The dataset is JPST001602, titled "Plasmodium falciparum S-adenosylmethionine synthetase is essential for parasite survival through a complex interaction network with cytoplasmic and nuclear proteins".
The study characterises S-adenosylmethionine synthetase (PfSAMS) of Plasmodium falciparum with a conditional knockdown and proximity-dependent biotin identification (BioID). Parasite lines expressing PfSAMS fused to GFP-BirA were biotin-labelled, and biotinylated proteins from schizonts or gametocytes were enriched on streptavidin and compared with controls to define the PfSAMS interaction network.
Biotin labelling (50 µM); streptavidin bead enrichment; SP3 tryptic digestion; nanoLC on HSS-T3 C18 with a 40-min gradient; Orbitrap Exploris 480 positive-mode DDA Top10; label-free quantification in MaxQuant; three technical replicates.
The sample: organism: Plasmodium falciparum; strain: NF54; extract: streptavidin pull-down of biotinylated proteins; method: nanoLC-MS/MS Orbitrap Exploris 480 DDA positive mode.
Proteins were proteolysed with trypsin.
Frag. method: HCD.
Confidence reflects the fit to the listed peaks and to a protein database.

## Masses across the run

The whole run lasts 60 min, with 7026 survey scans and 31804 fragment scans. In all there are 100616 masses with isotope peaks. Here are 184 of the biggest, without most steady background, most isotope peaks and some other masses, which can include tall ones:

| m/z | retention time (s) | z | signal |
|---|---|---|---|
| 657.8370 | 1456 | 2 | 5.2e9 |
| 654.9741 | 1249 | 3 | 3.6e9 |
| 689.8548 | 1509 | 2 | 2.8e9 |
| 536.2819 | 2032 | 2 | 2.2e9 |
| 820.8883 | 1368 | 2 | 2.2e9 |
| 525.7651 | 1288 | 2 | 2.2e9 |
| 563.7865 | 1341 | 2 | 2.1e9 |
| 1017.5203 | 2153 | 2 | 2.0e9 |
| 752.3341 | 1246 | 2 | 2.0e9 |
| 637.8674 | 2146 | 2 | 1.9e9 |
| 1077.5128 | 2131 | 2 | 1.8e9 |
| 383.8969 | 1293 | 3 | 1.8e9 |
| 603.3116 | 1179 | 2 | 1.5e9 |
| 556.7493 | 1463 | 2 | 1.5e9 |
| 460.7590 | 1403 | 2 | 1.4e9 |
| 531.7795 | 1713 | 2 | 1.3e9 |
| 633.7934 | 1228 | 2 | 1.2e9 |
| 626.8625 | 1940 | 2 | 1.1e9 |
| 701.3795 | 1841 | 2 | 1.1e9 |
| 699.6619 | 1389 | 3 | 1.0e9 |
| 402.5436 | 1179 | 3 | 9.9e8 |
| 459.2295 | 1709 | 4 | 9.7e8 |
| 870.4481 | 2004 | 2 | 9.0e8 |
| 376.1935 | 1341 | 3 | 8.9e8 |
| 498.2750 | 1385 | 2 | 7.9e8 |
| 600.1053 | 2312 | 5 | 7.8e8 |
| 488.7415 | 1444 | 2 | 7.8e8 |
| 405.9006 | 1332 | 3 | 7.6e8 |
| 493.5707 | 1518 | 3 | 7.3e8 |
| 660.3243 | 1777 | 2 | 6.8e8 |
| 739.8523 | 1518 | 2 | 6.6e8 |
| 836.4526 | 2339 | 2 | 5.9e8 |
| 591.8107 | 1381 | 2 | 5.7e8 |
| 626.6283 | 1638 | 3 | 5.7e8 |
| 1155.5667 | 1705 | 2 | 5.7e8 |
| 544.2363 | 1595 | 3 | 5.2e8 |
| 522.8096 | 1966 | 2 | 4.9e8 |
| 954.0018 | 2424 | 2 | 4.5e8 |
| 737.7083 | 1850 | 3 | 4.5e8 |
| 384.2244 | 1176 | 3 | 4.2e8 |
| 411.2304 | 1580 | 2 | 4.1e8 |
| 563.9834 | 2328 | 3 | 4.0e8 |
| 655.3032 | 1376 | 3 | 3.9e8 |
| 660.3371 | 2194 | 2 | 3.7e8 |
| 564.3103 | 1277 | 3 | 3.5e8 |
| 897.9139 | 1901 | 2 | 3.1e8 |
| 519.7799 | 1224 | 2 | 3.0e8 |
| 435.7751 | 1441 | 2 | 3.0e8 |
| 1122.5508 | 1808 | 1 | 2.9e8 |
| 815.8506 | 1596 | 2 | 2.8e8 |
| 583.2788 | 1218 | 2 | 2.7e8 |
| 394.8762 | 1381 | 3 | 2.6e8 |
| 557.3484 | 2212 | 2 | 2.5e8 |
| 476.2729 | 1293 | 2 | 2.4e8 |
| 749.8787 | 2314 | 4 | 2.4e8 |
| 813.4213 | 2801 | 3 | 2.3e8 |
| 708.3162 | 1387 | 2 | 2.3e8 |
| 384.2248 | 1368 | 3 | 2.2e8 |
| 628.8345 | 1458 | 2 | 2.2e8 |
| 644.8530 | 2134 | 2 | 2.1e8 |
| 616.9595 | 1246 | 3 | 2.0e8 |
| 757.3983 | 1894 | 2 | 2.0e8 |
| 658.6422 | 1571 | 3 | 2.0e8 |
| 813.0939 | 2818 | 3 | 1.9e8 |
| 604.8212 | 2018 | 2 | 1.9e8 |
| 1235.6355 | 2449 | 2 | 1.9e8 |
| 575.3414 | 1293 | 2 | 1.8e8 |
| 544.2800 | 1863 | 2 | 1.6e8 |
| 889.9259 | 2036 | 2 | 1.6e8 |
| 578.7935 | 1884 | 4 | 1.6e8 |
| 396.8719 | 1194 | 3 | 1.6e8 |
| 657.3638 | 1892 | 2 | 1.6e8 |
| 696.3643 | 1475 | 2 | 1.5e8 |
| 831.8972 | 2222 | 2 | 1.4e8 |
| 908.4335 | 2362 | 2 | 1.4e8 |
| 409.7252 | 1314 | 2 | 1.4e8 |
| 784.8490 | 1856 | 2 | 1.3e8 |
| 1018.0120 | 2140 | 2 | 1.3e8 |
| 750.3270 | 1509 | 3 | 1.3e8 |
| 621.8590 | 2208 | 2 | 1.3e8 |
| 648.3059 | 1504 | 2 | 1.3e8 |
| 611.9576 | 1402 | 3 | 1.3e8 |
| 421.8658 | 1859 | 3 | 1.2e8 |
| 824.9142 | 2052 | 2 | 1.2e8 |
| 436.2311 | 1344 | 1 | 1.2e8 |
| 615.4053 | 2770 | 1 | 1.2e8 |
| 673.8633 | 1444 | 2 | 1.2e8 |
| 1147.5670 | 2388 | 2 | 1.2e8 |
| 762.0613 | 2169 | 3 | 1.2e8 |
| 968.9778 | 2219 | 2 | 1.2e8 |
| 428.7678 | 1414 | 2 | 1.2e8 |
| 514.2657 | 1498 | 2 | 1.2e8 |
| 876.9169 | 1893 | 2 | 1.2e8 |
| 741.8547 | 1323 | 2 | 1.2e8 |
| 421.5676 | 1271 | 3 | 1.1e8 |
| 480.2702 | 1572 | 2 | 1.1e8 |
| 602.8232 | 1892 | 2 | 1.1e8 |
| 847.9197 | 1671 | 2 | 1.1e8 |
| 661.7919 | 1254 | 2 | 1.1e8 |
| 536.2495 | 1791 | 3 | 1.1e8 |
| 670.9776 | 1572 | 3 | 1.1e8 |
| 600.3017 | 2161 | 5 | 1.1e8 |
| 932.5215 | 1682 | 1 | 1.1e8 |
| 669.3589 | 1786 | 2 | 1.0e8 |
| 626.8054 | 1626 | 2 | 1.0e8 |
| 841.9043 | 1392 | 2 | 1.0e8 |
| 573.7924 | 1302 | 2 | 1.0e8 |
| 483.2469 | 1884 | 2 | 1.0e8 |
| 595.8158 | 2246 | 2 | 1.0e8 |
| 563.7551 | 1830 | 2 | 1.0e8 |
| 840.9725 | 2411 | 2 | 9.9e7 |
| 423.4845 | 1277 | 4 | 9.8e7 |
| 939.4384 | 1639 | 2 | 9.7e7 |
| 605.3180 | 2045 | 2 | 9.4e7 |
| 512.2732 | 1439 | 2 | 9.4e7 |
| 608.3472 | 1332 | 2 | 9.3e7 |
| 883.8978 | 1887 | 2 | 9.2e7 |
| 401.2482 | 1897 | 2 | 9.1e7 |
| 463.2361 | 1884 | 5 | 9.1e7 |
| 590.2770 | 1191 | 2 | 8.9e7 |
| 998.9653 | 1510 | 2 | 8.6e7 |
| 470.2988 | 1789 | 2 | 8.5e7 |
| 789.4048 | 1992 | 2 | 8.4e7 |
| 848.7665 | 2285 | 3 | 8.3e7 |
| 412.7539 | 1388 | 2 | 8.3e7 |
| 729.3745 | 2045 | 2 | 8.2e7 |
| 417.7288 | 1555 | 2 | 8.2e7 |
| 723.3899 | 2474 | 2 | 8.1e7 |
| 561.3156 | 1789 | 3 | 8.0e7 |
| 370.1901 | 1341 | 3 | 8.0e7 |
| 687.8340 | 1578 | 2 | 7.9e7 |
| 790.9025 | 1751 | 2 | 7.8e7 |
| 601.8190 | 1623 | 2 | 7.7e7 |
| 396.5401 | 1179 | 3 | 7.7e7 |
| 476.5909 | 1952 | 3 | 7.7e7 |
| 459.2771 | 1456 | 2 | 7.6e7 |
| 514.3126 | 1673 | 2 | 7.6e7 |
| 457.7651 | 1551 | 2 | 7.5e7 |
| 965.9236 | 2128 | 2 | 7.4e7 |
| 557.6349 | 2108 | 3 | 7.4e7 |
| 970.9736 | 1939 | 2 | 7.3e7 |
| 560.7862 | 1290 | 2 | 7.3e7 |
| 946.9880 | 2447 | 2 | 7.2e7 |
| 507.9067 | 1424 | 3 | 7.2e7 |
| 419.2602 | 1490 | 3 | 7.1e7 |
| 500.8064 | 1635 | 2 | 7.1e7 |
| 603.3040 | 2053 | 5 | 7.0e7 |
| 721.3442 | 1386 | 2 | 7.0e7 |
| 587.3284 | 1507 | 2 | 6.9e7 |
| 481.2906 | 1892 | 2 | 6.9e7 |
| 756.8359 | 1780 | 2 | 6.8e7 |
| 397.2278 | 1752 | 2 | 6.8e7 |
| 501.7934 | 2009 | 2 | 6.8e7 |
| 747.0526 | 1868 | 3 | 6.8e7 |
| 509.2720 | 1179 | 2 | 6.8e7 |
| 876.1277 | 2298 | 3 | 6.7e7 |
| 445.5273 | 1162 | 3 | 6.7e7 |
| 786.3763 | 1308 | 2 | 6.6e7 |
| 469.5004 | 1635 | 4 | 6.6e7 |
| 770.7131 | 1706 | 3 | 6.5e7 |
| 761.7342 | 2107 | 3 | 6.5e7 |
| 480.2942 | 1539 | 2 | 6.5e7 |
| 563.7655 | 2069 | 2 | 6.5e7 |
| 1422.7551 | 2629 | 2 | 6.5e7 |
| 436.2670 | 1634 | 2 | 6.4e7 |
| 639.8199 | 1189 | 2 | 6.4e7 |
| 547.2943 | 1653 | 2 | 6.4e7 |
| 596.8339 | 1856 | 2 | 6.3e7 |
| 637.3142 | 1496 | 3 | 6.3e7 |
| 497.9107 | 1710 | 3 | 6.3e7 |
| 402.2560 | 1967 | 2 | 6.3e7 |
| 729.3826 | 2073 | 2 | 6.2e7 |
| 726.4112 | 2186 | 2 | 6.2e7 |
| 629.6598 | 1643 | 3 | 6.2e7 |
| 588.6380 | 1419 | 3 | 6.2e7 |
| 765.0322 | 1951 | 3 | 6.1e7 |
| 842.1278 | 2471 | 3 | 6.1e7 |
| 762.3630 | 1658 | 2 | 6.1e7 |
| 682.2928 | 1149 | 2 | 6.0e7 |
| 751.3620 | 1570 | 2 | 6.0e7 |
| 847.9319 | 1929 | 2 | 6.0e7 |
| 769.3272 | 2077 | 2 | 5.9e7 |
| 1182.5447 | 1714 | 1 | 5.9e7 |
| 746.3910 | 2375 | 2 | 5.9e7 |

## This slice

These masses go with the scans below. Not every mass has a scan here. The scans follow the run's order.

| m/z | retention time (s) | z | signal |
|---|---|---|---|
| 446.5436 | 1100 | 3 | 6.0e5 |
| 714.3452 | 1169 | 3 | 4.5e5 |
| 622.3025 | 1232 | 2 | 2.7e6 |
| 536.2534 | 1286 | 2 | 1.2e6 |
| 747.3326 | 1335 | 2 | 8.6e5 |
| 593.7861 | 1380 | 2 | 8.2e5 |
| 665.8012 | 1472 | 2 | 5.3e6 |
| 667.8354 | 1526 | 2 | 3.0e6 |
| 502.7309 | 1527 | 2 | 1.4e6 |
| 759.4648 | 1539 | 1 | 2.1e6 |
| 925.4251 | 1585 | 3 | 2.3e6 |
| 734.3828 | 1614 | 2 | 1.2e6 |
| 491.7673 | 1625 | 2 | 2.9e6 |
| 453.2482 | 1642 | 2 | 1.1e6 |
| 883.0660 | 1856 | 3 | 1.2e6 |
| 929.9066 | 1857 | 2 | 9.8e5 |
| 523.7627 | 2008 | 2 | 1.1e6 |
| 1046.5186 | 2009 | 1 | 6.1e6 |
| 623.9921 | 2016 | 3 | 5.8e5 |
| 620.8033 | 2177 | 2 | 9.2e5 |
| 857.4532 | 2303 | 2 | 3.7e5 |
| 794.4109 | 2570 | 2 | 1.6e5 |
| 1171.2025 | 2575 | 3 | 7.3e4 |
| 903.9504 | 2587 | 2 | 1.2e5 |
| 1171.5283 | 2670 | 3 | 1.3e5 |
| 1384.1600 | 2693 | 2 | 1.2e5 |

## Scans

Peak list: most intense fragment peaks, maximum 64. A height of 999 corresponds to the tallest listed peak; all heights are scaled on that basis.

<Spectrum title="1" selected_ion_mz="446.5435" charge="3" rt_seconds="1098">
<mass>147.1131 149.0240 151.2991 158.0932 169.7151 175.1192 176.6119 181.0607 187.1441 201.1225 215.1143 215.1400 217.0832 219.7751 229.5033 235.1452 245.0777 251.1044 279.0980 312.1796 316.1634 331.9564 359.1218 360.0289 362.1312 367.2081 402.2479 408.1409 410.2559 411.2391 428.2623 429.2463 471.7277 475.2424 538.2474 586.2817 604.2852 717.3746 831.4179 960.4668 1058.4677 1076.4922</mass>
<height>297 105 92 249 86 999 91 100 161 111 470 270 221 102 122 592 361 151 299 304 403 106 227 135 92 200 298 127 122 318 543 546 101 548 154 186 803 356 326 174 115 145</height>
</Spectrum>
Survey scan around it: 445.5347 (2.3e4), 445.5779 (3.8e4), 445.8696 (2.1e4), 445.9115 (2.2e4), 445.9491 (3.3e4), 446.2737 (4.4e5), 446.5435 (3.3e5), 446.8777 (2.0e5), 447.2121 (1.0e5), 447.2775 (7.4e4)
Matched peaks: y1 175.1192, y4 604.2852, a2 235.1452, y3 475.2424, internal DE 245.0777, y5 717.3746, y6 831.4179, y2 312.1796, internal YD 279.0980, y1-NH3 158.0932, internal DEN 359.1218, internal DE-CO 217.0832, y4-H2O 586.2817, y7 960.4668, y8^2+ 538.2474, internal YD-CO 251.1044, internal YDE 408.1409, y8-NH3 1058.4677, y7-H2O^2+ 471.7277
Call: VYDENIEYHR [99%]

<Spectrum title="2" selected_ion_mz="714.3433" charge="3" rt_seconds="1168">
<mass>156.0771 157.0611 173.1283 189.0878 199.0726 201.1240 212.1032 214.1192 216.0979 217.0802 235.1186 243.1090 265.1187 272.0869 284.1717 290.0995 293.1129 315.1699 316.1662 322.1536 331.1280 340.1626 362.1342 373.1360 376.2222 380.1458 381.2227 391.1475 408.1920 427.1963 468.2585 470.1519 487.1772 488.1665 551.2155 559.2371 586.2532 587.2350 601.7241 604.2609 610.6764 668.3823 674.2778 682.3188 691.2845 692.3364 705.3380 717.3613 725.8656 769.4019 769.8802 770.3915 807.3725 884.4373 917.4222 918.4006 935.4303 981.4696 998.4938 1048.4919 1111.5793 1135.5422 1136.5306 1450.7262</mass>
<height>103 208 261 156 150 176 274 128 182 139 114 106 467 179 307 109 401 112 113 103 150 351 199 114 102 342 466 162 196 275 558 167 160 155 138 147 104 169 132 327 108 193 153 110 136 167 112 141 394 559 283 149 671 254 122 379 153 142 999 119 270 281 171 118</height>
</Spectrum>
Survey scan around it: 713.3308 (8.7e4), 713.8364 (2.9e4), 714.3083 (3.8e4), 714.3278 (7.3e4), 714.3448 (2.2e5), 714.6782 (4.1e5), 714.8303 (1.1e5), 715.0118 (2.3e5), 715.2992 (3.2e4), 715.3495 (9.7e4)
Matched peaks: y9 998.4938, y4 468.2585, y3 381.2227, y13^2+ 725.8656, internal PNQ 340.1626, b6 604.2609, y2 284.1717, internal SPNQ 427.1963, y10 1111.5793, y8 884.4373, b2-H2O 157.0611, y6 668.3823, b3-H2O 272.0869, b6-NH3 587.2350, b4 391.1475, b5-H2O 487.1772, b5-NH3 488.1665, internal DTN 331.1280, y9-NH3 981.4696, y13-NH3^2+ 717.3613, b7 691.2845, y13 1450.7262, b4-H2O 373.1360, internal TNV 315.1699, internal PNQIND 682.3188, b3 290.0995, b6-H2O 586.2532, internal SPH 322.1536
Call: SSDTNVSPNQINDTTVSPHK [99%]
Probable co-eluting peptide: YESLQDGNIC[+57.0215]TK [z=2] - b2 293.1129, b3 380.1458, y3 408.1920, y7 807.3725, y8 935.4303, y10 1135.5422

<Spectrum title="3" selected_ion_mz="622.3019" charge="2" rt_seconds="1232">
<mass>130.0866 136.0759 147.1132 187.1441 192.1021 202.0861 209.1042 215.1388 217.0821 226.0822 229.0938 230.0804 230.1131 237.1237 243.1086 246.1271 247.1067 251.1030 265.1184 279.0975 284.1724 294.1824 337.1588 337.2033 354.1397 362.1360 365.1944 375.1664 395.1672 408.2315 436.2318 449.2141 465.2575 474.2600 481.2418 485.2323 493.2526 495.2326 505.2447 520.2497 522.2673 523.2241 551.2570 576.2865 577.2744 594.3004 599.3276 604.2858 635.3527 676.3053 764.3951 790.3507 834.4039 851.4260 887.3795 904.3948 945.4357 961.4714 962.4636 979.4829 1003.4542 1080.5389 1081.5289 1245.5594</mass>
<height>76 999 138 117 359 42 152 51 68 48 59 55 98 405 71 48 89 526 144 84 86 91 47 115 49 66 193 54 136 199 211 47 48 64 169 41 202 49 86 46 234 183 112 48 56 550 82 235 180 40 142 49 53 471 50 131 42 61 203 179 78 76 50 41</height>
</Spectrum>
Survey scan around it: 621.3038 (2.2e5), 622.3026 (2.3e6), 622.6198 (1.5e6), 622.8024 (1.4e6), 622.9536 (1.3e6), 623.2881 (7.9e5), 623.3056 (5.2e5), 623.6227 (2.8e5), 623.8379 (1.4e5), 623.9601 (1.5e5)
Matched peaks: imm. Y 136.0759, y7 851.4260, a2 237.1237, y4 522.2673, y8-NH3 962.4636, y5 635.3527, y8 979.4829, y8-H2O^2+ 481.2418, b2 265.1184, y6 764.3951, y1 147.1132, internal TQ 230.1131, y2 294.1824, b2-H2O 247.1067, y4-NH3 505.2447, y1-NH3 130.0866, y9 1080.5389, internal SE 217.0821, y8-H2O 961.4714, internal NN 229.0938, b3-H2O 375.1664, y7-NH3 834.4039
Call: YTQSEINNFK [99%]
Probable co-eluting peptide: DYTLQNQVNNYNDHK [z=3] - b2 279.0975, y2 284.1724, y5 676.3053, y6 790.3507, y7 904.3948, y10 1245.5594

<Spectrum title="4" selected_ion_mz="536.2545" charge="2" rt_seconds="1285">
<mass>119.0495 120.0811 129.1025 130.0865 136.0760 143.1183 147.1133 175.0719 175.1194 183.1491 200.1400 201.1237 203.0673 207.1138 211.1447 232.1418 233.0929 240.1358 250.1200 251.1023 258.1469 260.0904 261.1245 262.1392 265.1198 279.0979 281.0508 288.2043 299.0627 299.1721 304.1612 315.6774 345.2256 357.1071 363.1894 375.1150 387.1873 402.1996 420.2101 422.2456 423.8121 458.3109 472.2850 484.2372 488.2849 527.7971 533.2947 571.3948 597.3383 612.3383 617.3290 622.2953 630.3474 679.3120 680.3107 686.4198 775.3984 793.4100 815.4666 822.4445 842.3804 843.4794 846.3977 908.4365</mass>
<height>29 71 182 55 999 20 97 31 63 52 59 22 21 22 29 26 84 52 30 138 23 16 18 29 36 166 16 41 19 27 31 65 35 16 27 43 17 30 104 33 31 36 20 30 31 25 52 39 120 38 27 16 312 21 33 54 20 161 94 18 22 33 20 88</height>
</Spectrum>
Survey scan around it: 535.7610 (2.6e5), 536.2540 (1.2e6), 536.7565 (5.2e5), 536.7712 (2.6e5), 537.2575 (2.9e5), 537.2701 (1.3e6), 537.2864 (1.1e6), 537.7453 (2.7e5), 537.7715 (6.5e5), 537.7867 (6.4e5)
Matched peaks: imm. Y 136.0760, y6 630.3474, y1-H2O 129.1025, b2 279.0979, y7 793.4100, a2 251.1023, y4 420.2101, y1 147.1133, y8 908.4365, y6^2+ 315.6774, y1-NH3 130.0865, y5 533.2947, internal PI-CO 183.1491, y6-H2O 612.3383, y4-H2O 402.1996, internal PI 211.1447, y2 262.1392, y3 363.1894, y5-H2O^2+ 258.1469, y7-H2O 775.3984, internal YP 261.1245
Call: YDYPIGTDK [99%]
Probable co-eluting peptide: EKEDIILGR [z=2] - y1 175.1194, y2 232.1418, y3 345.2256, b3 387.1873, y4 458.3109, y5 571.3948, y6 686.4198, y7 815.4666

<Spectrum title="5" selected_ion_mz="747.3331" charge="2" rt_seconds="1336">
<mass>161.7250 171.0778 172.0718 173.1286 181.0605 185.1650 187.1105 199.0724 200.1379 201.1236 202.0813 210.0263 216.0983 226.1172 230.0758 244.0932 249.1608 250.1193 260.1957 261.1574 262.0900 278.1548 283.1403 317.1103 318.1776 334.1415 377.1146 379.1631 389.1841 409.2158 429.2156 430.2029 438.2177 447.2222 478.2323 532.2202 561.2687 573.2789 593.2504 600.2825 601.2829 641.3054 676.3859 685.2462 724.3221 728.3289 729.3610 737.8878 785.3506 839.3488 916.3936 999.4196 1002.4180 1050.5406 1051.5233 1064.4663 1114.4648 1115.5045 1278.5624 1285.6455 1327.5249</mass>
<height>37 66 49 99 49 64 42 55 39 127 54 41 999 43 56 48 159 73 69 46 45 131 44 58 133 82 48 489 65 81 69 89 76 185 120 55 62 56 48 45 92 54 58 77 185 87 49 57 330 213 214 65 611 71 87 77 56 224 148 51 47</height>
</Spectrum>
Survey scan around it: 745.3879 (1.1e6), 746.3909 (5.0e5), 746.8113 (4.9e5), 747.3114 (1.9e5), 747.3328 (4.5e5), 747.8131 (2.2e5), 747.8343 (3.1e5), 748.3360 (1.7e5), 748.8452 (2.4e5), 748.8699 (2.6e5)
Matched peaks: b2 216.0983, y8 1002.4180, b3 379.1631, y9 1115.5045, y7 839.3488, y4 447.2222, y6 724.3221, y10 1278.5624, y3 318.1776, y4-H2O 429.2156, y5 561.2687, b2-NH3 199.0724, internal GN 172.0718, internal NE 244.0932, y2 261.1574
Call: TNYIYDYNEGNK [99%]

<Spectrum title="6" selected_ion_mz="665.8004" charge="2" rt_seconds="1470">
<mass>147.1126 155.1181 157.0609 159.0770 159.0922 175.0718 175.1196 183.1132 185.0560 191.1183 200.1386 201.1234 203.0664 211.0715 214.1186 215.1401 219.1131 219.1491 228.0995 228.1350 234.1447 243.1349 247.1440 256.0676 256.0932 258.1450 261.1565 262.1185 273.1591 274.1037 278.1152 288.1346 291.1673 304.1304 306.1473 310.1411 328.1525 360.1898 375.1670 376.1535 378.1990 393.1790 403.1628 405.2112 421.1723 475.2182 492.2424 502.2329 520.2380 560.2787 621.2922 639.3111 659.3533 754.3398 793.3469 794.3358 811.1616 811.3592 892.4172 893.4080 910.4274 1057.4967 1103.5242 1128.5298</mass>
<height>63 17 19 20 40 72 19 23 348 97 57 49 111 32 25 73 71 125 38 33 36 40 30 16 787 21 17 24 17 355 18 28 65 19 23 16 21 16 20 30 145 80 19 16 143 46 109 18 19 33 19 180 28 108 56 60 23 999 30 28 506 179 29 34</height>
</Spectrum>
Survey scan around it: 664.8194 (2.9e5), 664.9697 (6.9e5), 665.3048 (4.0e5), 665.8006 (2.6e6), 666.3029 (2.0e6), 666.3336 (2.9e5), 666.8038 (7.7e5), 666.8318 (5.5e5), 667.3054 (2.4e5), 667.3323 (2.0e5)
Matched peaks: y8 811.3592, b3-H2O 256.0932, y9 910.4274, b3 274.1037, b2-H2O 185.0560, y6 639.3111, y10 1057.4967, y4 378.1990, b4 421.1723, internal FV-CO 219.1491, b2 203.0664, y5 492.2424, y7 754.3398, internal AF-CO 191.1183, a4 393.1790, a2 175.0718, internal AF 219.1131, y3 291.1673, y1 147.1126, y8-NH3 794.3358, y8-H2O 793.3469, y5-NH3 475.2182, y2 234.1447, y11 1128.5298, y9-H2O 892.4172, internal FV 247.1440, internal SAF-H2O 288.1346, y9-NH3 893.4080, internal FN 262.1185, internal SAF 306.1473, internal SA 159.0770, b4-H2O 403.1628, b5 520.2380, b5-H2O 502.2329, y3-H2O 273.1591, internal SAFV 405.2112, y4-H2O 360.1898
Call: DSAFVGDFNSGSK [99%]

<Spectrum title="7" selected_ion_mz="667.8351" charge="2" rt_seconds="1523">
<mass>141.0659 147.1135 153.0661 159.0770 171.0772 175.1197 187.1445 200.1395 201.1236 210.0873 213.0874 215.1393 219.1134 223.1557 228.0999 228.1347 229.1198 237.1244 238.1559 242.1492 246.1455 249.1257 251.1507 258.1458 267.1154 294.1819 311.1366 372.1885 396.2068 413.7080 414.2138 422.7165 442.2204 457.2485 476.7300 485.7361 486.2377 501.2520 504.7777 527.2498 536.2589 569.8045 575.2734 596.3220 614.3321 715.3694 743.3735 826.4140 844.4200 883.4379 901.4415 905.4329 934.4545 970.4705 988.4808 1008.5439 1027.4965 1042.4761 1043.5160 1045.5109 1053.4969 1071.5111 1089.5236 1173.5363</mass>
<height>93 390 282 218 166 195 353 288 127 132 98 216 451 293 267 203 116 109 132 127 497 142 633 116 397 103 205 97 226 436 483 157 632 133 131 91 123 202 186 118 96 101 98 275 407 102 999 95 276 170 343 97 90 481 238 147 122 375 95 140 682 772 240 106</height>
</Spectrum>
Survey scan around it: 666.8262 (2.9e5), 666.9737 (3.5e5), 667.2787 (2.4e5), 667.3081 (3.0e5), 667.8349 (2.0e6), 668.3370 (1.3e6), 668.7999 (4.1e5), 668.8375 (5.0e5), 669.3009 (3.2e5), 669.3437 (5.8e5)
Matched peaks: b6 743.3735, b10-H2O 1071.5111, b2 251.1507, b8-H2O^2+ 442.2204, y2 246.1455, b3 414.2138, b9-H2O 970.4705, b7-H2O^2+ 413.7080, b5 614.3321, internal TI-CO 187.1445, b8 901.4415, a2 223.1557, b7 844.4200, b5-H2O 596.3220, b10 1089.5236, b9 988.4808, b3-H2O 396.2068, internal TG 159.0770, internal TI 215.1393, y2-H2O 228.1347, b4 501.2520, b8-H2O 883.4379, b7^2+ 422.7165, internal SL 201.1236, y2-NH3 229.1198, y6-NH3 575.2734, b6^2+ 372.1885, b10-H2O^2+ 536.2589, b7-H2O 826.4140, internal TG-H2O 141.0659, b9-H2O^2+ 485.7361
Call: HLYSLETGSTIN [99%]

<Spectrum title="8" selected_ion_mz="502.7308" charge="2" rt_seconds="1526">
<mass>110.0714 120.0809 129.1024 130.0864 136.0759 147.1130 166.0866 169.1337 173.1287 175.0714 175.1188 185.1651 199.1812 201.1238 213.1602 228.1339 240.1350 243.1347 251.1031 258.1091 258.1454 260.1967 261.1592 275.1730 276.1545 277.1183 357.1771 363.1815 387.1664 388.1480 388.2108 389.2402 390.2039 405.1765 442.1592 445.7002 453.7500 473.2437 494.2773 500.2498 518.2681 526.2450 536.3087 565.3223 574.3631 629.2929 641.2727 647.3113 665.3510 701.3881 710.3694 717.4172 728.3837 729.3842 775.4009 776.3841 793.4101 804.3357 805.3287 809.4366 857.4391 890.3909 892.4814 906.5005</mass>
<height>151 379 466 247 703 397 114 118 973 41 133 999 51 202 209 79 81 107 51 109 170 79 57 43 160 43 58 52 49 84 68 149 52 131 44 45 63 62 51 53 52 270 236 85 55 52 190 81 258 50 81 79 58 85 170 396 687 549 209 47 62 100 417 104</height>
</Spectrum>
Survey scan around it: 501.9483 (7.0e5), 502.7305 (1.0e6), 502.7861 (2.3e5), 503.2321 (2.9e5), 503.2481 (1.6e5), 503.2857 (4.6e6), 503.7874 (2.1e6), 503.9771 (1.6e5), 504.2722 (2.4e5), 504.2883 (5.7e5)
Matched peaks: a2 173.1287, imm. Y 136.0759, y6 804.3357, y4 526.2450, b2 201.1238, y5 641.2727, y1 175.1188, y3 363.1815, internal YDY 442.1592
Call: SIYDYMGR [99%]

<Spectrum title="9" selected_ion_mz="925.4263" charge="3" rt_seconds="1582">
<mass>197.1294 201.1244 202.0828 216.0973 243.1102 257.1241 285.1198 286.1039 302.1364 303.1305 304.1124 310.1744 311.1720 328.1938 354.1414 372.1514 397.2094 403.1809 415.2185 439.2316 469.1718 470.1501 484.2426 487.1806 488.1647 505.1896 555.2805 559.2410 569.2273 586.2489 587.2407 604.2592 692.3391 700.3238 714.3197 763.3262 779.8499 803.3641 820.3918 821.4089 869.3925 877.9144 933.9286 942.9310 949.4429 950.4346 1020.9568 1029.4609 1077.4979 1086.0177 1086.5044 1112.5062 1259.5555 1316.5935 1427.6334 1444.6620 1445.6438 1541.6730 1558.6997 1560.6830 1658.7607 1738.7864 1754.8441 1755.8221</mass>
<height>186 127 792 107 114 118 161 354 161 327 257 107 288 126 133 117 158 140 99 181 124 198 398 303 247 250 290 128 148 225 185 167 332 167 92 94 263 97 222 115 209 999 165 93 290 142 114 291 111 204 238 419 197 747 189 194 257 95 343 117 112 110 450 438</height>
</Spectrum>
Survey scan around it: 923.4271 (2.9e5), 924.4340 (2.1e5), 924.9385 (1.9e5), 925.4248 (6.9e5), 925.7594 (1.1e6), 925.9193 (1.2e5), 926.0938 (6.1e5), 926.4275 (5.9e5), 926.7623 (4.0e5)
Matched peaks: y15^2+ 877.9144, b2 202.0828, y11 1316.5935, y9 1112.5062, y4 484.2426, b3-NH3 286.1039, y13 1558.6997, y6 692.3391, b3 303.1305, b5-H2O 487.1806, y18^2+ 1029.4609, y8 949.4429, y5 555.2805, internal PVN 311.1720, y13^2+ 779.8499, internal TSD 304.1124, b5 505.1896, b5-NH3 488.1647, b6-H2O 586.2489, y7 820.3918, y15-NH3^2+ 869.3925, y19^2+ 1086.0177, y12 1444.6620, y12-NH3 1427.6334, internal PV 197.1294, internal PVNQ 439.2316, b7-NH3 700.3238, b6 604.2592, y16-NH3^2+ 933.9286, b3-H2O 285.1198, internal SDV 302.1364, y3 397.2094, internal TSDV 403.1809, internal LS 201.1244, b4-H2O 372.1514, internal NQ 243.1102, y18-NH3^2+ 1020.9568, y19-NH3^2+ 1077.4979, internal NT 216.0973, y2 310.1744, internal SDVL 415.2185, y7-NH3 803.3641, y13-NH3 1541.6730, y12-NH3^2+ 714.3197
Call: SNTSDVLSSEPVNQGFYEQHASSYK [99%]

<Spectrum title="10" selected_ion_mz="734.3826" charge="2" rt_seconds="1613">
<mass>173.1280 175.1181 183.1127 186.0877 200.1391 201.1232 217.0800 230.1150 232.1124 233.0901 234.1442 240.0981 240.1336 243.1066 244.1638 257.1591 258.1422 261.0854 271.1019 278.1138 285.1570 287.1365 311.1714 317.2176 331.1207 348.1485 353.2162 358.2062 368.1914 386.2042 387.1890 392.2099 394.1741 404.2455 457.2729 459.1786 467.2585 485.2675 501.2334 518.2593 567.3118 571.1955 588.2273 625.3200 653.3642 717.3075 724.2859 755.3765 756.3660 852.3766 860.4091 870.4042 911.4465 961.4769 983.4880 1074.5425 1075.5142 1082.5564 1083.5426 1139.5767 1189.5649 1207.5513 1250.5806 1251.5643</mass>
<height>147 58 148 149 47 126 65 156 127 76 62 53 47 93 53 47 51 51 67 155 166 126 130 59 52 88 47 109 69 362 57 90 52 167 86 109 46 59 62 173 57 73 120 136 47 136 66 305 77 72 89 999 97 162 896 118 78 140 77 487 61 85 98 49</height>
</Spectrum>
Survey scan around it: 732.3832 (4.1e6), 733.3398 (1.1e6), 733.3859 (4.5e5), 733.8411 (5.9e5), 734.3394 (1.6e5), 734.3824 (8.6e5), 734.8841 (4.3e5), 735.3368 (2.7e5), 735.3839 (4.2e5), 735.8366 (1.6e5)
Matched peaks: y8 870.4042, y9 983.4880, y11 1139.5767, b4 386.2042, y7 755.3765, y4 404.2455, internal QGV 285.1570, internal TQ 230.1150, internal QG 186.0877, b2-H2O 183.1127, a2 173.1280, y10 1082.5564, y12-H2O^2+ 625.3200, b3-H2O 311.1714, internal TQG 287.1365, b2 201.1232, a4 358.2062, b4-H2O 368.1914, y3 317.2176, b5 485.2675, y5 567.3118, b5-H2O 467.2585
Call: VTQGVIN[+0.9840]GMYSGIK [98%]

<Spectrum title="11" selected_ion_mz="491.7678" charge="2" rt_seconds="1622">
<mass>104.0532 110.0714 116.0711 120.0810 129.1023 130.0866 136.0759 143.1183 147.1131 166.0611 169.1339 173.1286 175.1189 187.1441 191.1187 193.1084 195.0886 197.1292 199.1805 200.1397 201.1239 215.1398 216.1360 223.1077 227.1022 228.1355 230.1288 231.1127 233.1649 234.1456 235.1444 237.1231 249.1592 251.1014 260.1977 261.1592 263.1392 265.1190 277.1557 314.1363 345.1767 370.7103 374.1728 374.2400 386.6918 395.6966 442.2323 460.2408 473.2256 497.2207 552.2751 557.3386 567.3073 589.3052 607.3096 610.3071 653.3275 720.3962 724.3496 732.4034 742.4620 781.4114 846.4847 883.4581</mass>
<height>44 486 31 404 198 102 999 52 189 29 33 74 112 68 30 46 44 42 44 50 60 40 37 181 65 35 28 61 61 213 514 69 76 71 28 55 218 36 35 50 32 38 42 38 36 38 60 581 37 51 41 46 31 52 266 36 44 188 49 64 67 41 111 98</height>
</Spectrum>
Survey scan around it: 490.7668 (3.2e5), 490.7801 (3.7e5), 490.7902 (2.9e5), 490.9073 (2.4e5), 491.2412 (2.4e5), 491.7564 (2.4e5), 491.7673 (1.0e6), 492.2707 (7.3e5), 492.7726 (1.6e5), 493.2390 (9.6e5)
Matched peaks: imm. Y 136.0759, y4 460.2408, a2 235.1444, imm. F 120.0810, y5 607.3096, b2 263.1392, y2 234.1456, y1-H2O 129.1023, y1 147.1131, y6 720.3962, y1-NH3 130.0866, y7 883.4581, internal YI-CO 249.1592, internal PE 227.1022, internal IF-CO 233.1649, y7^2+ 442.2323, internal IF 261.1592, y5-H2O 589.3052, internal PES 314.1363, internal FPE 374.1728, y2-H2O 216.1360, internal YI 277.1557, y3-H2O 345.1767
Call: VYIFPESK [99%]

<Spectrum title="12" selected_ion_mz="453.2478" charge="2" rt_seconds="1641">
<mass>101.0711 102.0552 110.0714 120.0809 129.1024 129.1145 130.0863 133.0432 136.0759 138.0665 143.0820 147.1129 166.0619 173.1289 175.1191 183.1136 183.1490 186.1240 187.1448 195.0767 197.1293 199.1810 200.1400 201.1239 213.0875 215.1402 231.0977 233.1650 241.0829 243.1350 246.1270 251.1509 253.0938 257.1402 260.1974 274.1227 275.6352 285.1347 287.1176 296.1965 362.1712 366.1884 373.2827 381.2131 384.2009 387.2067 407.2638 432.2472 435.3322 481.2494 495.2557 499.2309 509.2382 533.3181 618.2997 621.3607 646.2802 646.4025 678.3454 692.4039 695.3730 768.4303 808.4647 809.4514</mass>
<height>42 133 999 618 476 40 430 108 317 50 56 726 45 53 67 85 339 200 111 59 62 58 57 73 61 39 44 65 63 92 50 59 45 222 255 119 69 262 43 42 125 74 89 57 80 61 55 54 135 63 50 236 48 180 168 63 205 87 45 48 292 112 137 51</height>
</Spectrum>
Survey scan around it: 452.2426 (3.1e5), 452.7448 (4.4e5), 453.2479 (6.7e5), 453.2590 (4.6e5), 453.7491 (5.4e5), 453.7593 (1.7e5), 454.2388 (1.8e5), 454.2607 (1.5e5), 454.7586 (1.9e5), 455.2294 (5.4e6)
Matched peaks: imm. H 110.0714, y1 147.1129, imm. F 120.0809, y1-H2O 129.1024, y1-NH3 130.0863, b2 285.1347, y2 260.1974, b4 499.2309, a2 257.1402, internal FVD 362.1712, y6 768.4303, b3 384.2009, b3-H2O 366.1884, y5 621.3607, y3 407.2638, internal FVDF 509.2382
Call: HFVDFIK [99%]

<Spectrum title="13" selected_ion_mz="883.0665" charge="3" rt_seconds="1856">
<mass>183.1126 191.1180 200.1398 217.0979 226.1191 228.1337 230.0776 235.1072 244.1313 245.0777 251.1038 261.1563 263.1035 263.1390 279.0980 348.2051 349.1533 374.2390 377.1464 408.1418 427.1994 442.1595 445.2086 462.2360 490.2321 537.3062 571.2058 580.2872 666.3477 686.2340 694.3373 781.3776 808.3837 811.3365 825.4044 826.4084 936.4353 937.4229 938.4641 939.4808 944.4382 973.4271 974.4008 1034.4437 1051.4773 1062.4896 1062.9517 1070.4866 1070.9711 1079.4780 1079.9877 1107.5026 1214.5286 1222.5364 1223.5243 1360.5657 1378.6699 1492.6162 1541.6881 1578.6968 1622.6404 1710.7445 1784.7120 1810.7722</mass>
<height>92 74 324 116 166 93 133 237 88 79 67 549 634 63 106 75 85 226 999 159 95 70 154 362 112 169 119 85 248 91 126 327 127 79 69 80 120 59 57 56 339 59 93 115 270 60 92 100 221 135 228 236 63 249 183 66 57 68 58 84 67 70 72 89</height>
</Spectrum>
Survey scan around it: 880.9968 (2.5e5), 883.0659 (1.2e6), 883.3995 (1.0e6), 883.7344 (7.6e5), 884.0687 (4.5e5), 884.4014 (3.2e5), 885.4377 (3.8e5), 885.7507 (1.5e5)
Matched peaks: b3 377.1464, b2 263.1035, y2 261.1563, a4 462.2360, y7 944.4382, y6 781.3776, internal NI-CO 200.1398, y9 1222.5364, y5 666.3477, a2 235.1072, y8 1107.5026, y17^2+ isotope 1079.9877, y3 374.2390, y17-NH3^2+ 1070.9711, y4 537.3062, internal YDE 408.1418, y17^2+ 1079.4780, internal DN 230.0776, internal PLHTMN 694.3373, internal YYDE 571.2058, b4 490.2321, internal DY 279.0980, y17-H2O^2+ 1070.4866, internal NI 228.1337, y15^2+ 974.4008, y14 1810.7722, y2-NH3 244.1313, a3 349.1533, y12 1578.6968, internal DE 245.0777, internal PLH 348.2051, internal DYY 442.1595, internal DY-CO 251.1038, b8 938.4641
Call: FDNIPLHTMNNQDYYDEYINK [99%]

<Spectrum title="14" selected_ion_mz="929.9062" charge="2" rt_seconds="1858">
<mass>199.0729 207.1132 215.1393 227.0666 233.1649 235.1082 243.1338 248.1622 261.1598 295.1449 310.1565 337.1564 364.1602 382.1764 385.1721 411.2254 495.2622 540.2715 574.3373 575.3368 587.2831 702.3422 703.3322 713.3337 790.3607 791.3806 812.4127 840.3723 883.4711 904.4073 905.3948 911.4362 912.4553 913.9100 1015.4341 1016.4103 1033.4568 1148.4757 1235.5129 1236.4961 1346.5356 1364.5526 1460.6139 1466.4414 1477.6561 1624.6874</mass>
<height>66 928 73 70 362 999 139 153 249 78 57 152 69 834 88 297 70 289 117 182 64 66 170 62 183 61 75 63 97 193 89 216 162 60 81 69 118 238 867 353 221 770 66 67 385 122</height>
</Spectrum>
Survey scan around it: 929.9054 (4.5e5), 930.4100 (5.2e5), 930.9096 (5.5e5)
Matched peaks: b2 235.1082, a2 207.1132, y10 1235.5129, b3 382.1764, y11 1364.5526, y12 1477.6561, internal FL-CO 233.1649, y3 411.2254, y4 540.2715, internal FL 261.1598, y9 1148.4757, y11-H2O 1346.5356, y7 904.4073, y6 790.3607, y5 703.3322, y2 248.1622, internal LE 243.1338, y13 1624.6874, y8 1033.4568, y8-H2O 1015.4341, internal FF 295.1449, internal LE-CO 215.1393, b4 495.2622, y8-NH3 1016.4103, y12-NH3 1460.6139
Call: SFFLESDENSYEYTK [99%]

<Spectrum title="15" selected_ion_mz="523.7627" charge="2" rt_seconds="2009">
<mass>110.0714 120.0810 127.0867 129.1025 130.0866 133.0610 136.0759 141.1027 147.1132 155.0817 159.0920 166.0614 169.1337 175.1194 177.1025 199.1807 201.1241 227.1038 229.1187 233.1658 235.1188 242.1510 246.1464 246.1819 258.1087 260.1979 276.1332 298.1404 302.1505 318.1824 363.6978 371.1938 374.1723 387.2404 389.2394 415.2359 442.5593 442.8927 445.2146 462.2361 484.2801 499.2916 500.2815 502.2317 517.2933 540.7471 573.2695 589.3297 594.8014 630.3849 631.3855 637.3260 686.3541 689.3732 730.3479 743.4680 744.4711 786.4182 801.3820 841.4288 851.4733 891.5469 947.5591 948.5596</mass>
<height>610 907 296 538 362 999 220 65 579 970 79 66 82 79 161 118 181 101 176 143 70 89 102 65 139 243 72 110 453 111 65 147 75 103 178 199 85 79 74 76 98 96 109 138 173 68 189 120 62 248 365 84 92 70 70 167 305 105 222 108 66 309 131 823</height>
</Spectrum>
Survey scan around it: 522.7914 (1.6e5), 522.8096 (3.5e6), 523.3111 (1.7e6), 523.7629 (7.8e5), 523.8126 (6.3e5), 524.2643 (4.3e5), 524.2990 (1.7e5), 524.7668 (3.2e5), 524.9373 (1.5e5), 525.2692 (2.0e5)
Matched peaks: y1 133.0610, imm. F 120.0810, b7 801.3820, b5 573.2695, y2-NH3 229.1187, internal PEFQ 502.2317, b3 298.1404, y2 246.1464, b6 686.3541, internal PEF 374.1723, b4 445.2146, internal PEFQID 730.3479, a2 141.1027
Call: APEFQIDLN [99%]

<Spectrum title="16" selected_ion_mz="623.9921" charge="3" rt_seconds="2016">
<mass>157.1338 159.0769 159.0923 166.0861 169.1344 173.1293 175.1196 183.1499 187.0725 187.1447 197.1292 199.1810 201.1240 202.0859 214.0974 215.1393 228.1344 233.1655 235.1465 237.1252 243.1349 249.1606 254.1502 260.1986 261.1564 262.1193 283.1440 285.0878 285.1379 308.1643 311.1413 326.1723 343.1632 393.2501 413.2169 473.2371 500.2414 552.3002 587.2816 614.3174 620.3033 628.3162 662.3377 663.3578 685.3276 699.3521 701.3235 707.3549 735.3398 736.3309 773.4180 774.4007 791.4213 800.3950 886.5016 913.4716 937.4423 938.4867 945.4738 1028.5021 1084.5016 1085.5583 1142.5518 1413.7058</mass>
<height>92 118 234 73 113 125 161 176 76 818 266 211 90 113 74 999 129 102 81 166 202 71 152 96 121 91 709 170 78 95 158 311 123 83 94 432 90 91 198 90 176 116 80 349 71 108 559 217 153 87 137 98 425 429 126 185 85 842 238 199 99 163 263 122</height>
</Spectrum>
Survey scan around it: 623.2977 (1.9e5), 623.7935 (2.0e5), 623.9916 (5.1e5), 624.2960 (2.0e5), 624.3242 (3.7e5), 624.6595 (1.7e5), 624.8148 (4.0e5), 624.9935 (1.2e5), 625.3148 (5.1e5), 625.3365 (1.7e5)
Matched peaks: a2 215.1393, y6 701.3235, y7 800.3950, b3-H2O 326.1723, y10 1142.5518, y13^2+ 707.3549, b2 243.1349, y9 1028.5021, y5 587.2816, y8 913.4716, internal LND 343.1632, y13 1413.7058, y11^2+ 628.3162, y3 413.2169, y4 500.2414, y5-H2O^2+ 285.1379
Call: ELTIGTLNDLVNSSHEK [99%]

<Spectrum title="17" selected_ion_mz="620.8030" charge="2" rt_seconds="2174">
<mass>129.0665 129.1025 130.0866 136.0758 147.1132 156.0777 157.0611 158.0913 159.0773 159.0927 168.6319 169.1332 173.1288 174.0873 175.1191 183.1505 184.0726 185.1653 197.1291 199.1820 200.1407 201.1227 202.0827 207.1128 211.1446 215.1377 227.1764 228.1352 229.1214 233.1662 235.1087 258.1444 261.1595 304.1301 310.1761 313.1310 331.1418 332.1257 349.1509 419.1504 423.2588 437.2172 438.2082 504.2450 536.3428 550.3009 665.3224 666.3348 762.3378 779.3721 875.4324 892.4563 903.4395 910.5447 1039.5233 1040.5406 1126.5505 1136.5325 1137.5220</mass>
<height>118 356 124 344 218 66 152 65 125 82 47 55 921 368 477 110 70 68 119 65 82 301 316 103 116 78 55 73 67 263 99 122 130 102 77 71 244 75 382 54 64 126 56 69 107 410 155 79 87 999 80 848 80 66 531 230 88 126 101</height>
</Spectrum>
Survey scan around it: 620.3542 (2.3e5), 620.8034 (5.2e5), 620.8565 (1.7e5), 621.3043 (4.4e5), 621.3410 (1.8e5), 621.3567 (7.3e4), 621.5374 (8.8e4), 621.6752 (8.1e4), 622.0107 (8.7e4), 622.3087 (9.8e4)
Matched peaks: y6 779.3721, y7 892.4563, y8 1039.5233, y1 175.1191, y4 550.3009, b3 349.1509, a2 174.0873, b2 202.0827, internal FI-CO 233.1662, b3-H2O 331.1418, y5 665.3224, internal FI 261.1595, y3 437.2172, internal SF-CO 207.1128, internal SF 235.1087, y9 1126.5505, y6-NH3 762.3378, internal IN-CO 200.1407, y7-NH3 875.4324, b3-NH3 332.1257, internal IN 228.1352, b2-H2O 184.0726, y1-NH3 158.0913
Call: NSFINDIFDR [99%]

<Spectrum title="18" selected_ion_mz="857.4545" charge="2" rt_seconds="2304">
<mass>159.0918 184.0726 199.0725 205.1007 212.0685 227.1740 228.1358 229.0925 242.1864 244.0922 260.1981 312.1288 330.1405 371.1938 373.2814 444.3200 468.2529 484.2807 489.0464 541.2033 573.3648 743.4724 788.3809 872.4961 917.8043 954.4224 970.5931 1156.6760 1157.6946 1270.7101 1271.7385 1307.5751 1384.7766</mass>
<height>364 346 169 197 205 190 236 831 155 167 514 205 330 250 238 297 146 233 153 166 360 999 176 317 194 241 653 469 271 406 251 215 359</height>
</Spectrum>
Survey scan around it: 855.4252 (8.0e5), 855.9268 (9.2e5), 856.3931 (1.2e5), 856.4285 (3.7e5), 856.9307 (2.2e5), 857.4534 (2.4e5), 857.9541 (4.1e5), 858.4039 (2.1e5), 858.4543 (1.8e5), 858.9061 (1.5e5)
Matched peaks: y7 743.4724, b2 229.0925, y9 970.5931, y2 260.1981, y10 1156.6760, y11 1270.7101, imm. W 159.0918, y5 573.3648, y12 1384.7766, b3 330.1405, y4 444.3200, internal GIEA 371.1938, b8-NH3 954.4224, y3 373.2814, internal NL 228.1358, b3-H2O 312.1288, b2-NH3 212.0685, internal II 227.1740, b5-NH3 541.2033, y2-H2O 242.1864
Call: NNTNNWNLGIEAIIK [99%]

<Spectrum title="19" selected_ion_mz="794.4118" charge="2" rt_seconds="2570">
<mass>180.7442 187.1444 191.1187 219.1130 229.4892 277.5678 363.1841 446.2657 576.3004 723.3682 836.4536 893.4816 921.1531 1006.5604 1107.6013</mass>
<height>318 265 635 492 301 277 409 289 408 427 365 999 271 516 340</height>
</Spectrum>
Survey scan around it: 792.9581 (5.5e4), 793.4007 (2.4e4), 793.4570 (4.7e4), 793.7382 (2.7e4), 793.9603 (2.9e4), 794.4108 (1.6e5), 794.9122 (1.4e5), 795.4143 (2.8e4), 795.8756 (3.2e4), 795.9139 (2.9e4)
Matched peaks: y8 893.4816, a2 191.1187, y9 1006.5604, b2 219.1130, y6 723.3682, y3 363.1841, y5 576.3004, y7 836.4536, y10 1107.6013
Call: AFFDTLGIFNVSEK [99%]

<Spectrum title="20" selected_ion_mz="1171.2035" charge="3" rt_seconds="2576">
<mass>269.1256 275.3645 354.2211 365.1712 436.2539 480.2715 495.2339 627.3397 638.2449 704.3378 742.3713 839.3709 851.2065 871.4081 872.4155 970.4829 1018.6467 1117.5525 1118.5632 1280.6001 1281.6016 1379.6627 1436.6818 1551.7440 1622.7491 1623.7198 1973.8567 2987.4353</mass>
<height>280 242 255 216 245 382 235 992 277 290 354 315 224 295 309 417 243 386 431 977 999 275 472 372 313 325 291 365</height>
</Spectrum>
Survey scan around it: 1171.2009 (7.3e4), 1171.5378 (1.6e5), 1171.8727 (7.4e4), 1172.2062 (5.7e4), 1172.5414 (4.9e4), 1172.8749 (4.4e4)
Matched peaks: y10 isotope 1281.6016, y5 627.3397, y10 1280.6001, y12 1436.6818, y9 isotope 1118.5632, y8 970.4829, y9 1117.5525, y4 480.2715, y13 1551.7440, y6 742.3713, y14 1622.7491, y7 isotope 872.4155, y7 871.4081, b3 269.1256, internal PDFYD 638.2449, y11 1379.6627
Call: NGPIVSSFEASPDFYDYADGVYFVEDFPHAR [90%]

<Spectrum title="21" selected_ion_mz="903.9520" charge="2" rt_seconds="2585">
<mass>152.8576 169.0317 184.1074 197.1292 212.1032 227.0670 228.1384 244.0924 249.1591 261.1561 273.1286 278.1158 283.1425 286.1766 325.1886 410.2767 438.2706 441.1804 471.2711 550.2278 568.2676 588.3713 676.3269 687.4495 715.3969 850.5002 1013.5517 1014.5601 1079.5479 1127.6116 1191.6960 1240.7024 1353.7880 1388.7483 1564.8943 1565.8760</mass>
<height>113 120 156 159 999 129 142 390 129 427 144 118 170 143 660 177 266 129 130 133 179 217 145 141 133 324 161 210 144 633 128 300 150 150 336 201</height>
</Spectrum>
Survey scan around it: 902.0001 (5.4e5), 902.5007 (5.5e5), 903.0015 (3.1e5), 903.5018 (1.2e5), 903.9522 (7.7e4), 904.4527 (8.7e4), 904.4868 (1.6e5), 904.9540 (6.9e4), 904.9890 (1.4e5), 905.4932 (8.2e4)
Matched peaks: none
Call: unknown

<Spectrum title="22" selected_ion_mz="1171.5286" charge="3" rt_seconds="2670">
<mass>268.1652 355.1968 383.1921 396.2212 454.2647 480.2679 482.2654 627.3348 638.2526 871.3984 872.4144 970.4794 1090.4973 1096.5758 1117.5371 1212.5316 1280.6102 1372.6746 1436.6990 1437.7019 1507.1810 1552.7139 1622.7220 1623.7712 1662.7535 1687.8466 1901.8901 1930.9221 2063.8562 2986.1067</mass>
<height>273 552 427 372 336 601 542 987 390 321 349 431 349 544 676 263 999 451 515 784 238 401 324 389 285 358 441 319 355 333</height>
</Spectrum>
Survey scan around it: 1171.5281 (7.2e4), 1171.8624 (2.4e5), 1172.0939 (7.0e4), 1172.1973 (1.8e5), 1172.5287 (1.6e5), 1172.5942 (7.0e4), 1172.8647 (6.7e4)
Compared with scan 20, this peptide measures about 0.98 Da heavier. The peaks in common include that scan's y4, y5, y7, y8, y9, y10 and y12.
Matched peaks: y10 1280.6102, y5 627.3348, y12 isotope 1437.7019, y9 1117.5371, y4 480.2679, a4 355.1968, b5 482.2654, y12 1436.6990, y8 970.4794, b4 383.1921, b11 1090.4973, a5 454.2647, y7 871.3984, internal GPI 268.1652, y26-H2O^2+ 1507.1810
Call: N[+0.9840]GPIVSSFEASPDFYDYADGVYFVEDFPHAR [80%]

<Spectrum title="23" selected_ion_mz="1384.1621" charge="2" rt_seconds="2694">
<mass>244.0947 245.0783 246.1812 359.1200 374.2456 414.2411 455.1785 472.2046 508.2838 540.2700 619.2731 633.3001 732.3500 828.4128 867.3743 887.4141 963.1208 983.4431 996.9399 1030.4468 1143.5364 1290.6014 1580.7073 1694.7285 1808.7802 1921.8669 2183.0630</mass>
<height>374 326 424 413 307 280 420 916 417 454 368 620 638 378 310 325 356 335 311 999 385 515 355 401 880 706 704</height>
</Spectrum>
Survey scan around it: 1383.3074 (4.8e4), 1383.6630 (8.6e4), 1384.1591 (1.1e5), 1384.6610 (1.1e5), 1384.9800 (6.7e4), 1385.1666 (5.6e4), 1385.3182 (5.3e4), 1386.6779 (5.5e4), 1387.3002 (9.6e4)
Matched peaks: y8 1030.4468, b4 472.2046, y15 1808.7802, y16 1921.8669, b6 732.3500, y10 1290.6014, y2 246.1812, b4-NH3 455.1785, y4 508.2838, internal NED 359.1200, y14 1694.7285, y9 1143.5364, b7-NH3 828.4128, internal NE 244.0947, internal ED 245.0783, y7 867.3743, internal IFL 374.2456
Call: LNEDIFLLNDTSTFIYDEDFDVK via the M+1 peak [98%]

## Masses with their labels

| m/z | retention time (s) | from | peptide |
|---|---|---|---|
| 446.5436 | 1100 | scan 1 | VYDENIEYHR |
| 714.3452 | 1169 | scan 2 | SSDTNVSPNQINDTTVSPHK |
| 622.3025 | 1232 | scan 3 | YTQSEINNFK |
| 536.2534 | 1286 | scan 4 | YDYPIGTDK |
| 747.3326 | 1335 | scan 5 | TNYIYDYNEGNK |
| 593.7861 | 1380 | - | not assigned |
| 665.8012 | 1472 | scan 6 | DSAFVGDFNSGSK |
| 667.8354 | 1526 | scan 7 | HLYSLETGSTIN |
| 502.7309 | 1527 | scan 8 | SIYDYMGR |
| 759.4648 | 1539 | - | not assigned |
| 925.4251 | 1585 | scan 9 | SNTSDVLSSEPVNQGFYEQHASSYK |
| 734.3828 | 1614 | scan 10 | VTQGVIN[+0.9840]GMYSGIK |
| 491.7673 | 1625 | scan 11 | VYIFPESK |
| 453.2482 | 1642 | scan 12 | HFVDFIK |
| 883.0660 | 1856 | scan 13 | FDNIPLHTMNNQDYYDEYINK |
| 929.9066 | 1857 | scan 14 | SFFLESDENSYEYTK |
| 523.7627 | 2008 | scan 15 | APEFQIDLN |
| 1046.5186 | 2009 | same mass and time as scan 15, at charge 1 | APEFQIDLN |
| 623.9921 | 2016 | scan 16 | ELTIGTLNDLVNSSHEK |
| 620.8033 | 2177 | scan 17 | NSFINDIFDR |
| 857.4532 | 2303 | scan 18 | NNTNNWNLGIEAIIK |
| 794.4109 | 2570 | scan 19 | AFFDTLGIFNVSEK |
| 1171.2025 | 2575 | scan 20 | NGPIVSSFEASPDFYDYADGVYFVEDFPHAR |
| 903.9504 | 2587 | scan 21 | not assigned |
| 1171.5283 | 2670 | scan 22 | N[+0.9840]GPIVSSFEASPDFYDYADGVYFVEDFPHAR (uncertain) |
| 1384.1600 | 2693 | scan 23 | LNEDIFLLNDTSTFIYDEDFDVK via the M+1 peak |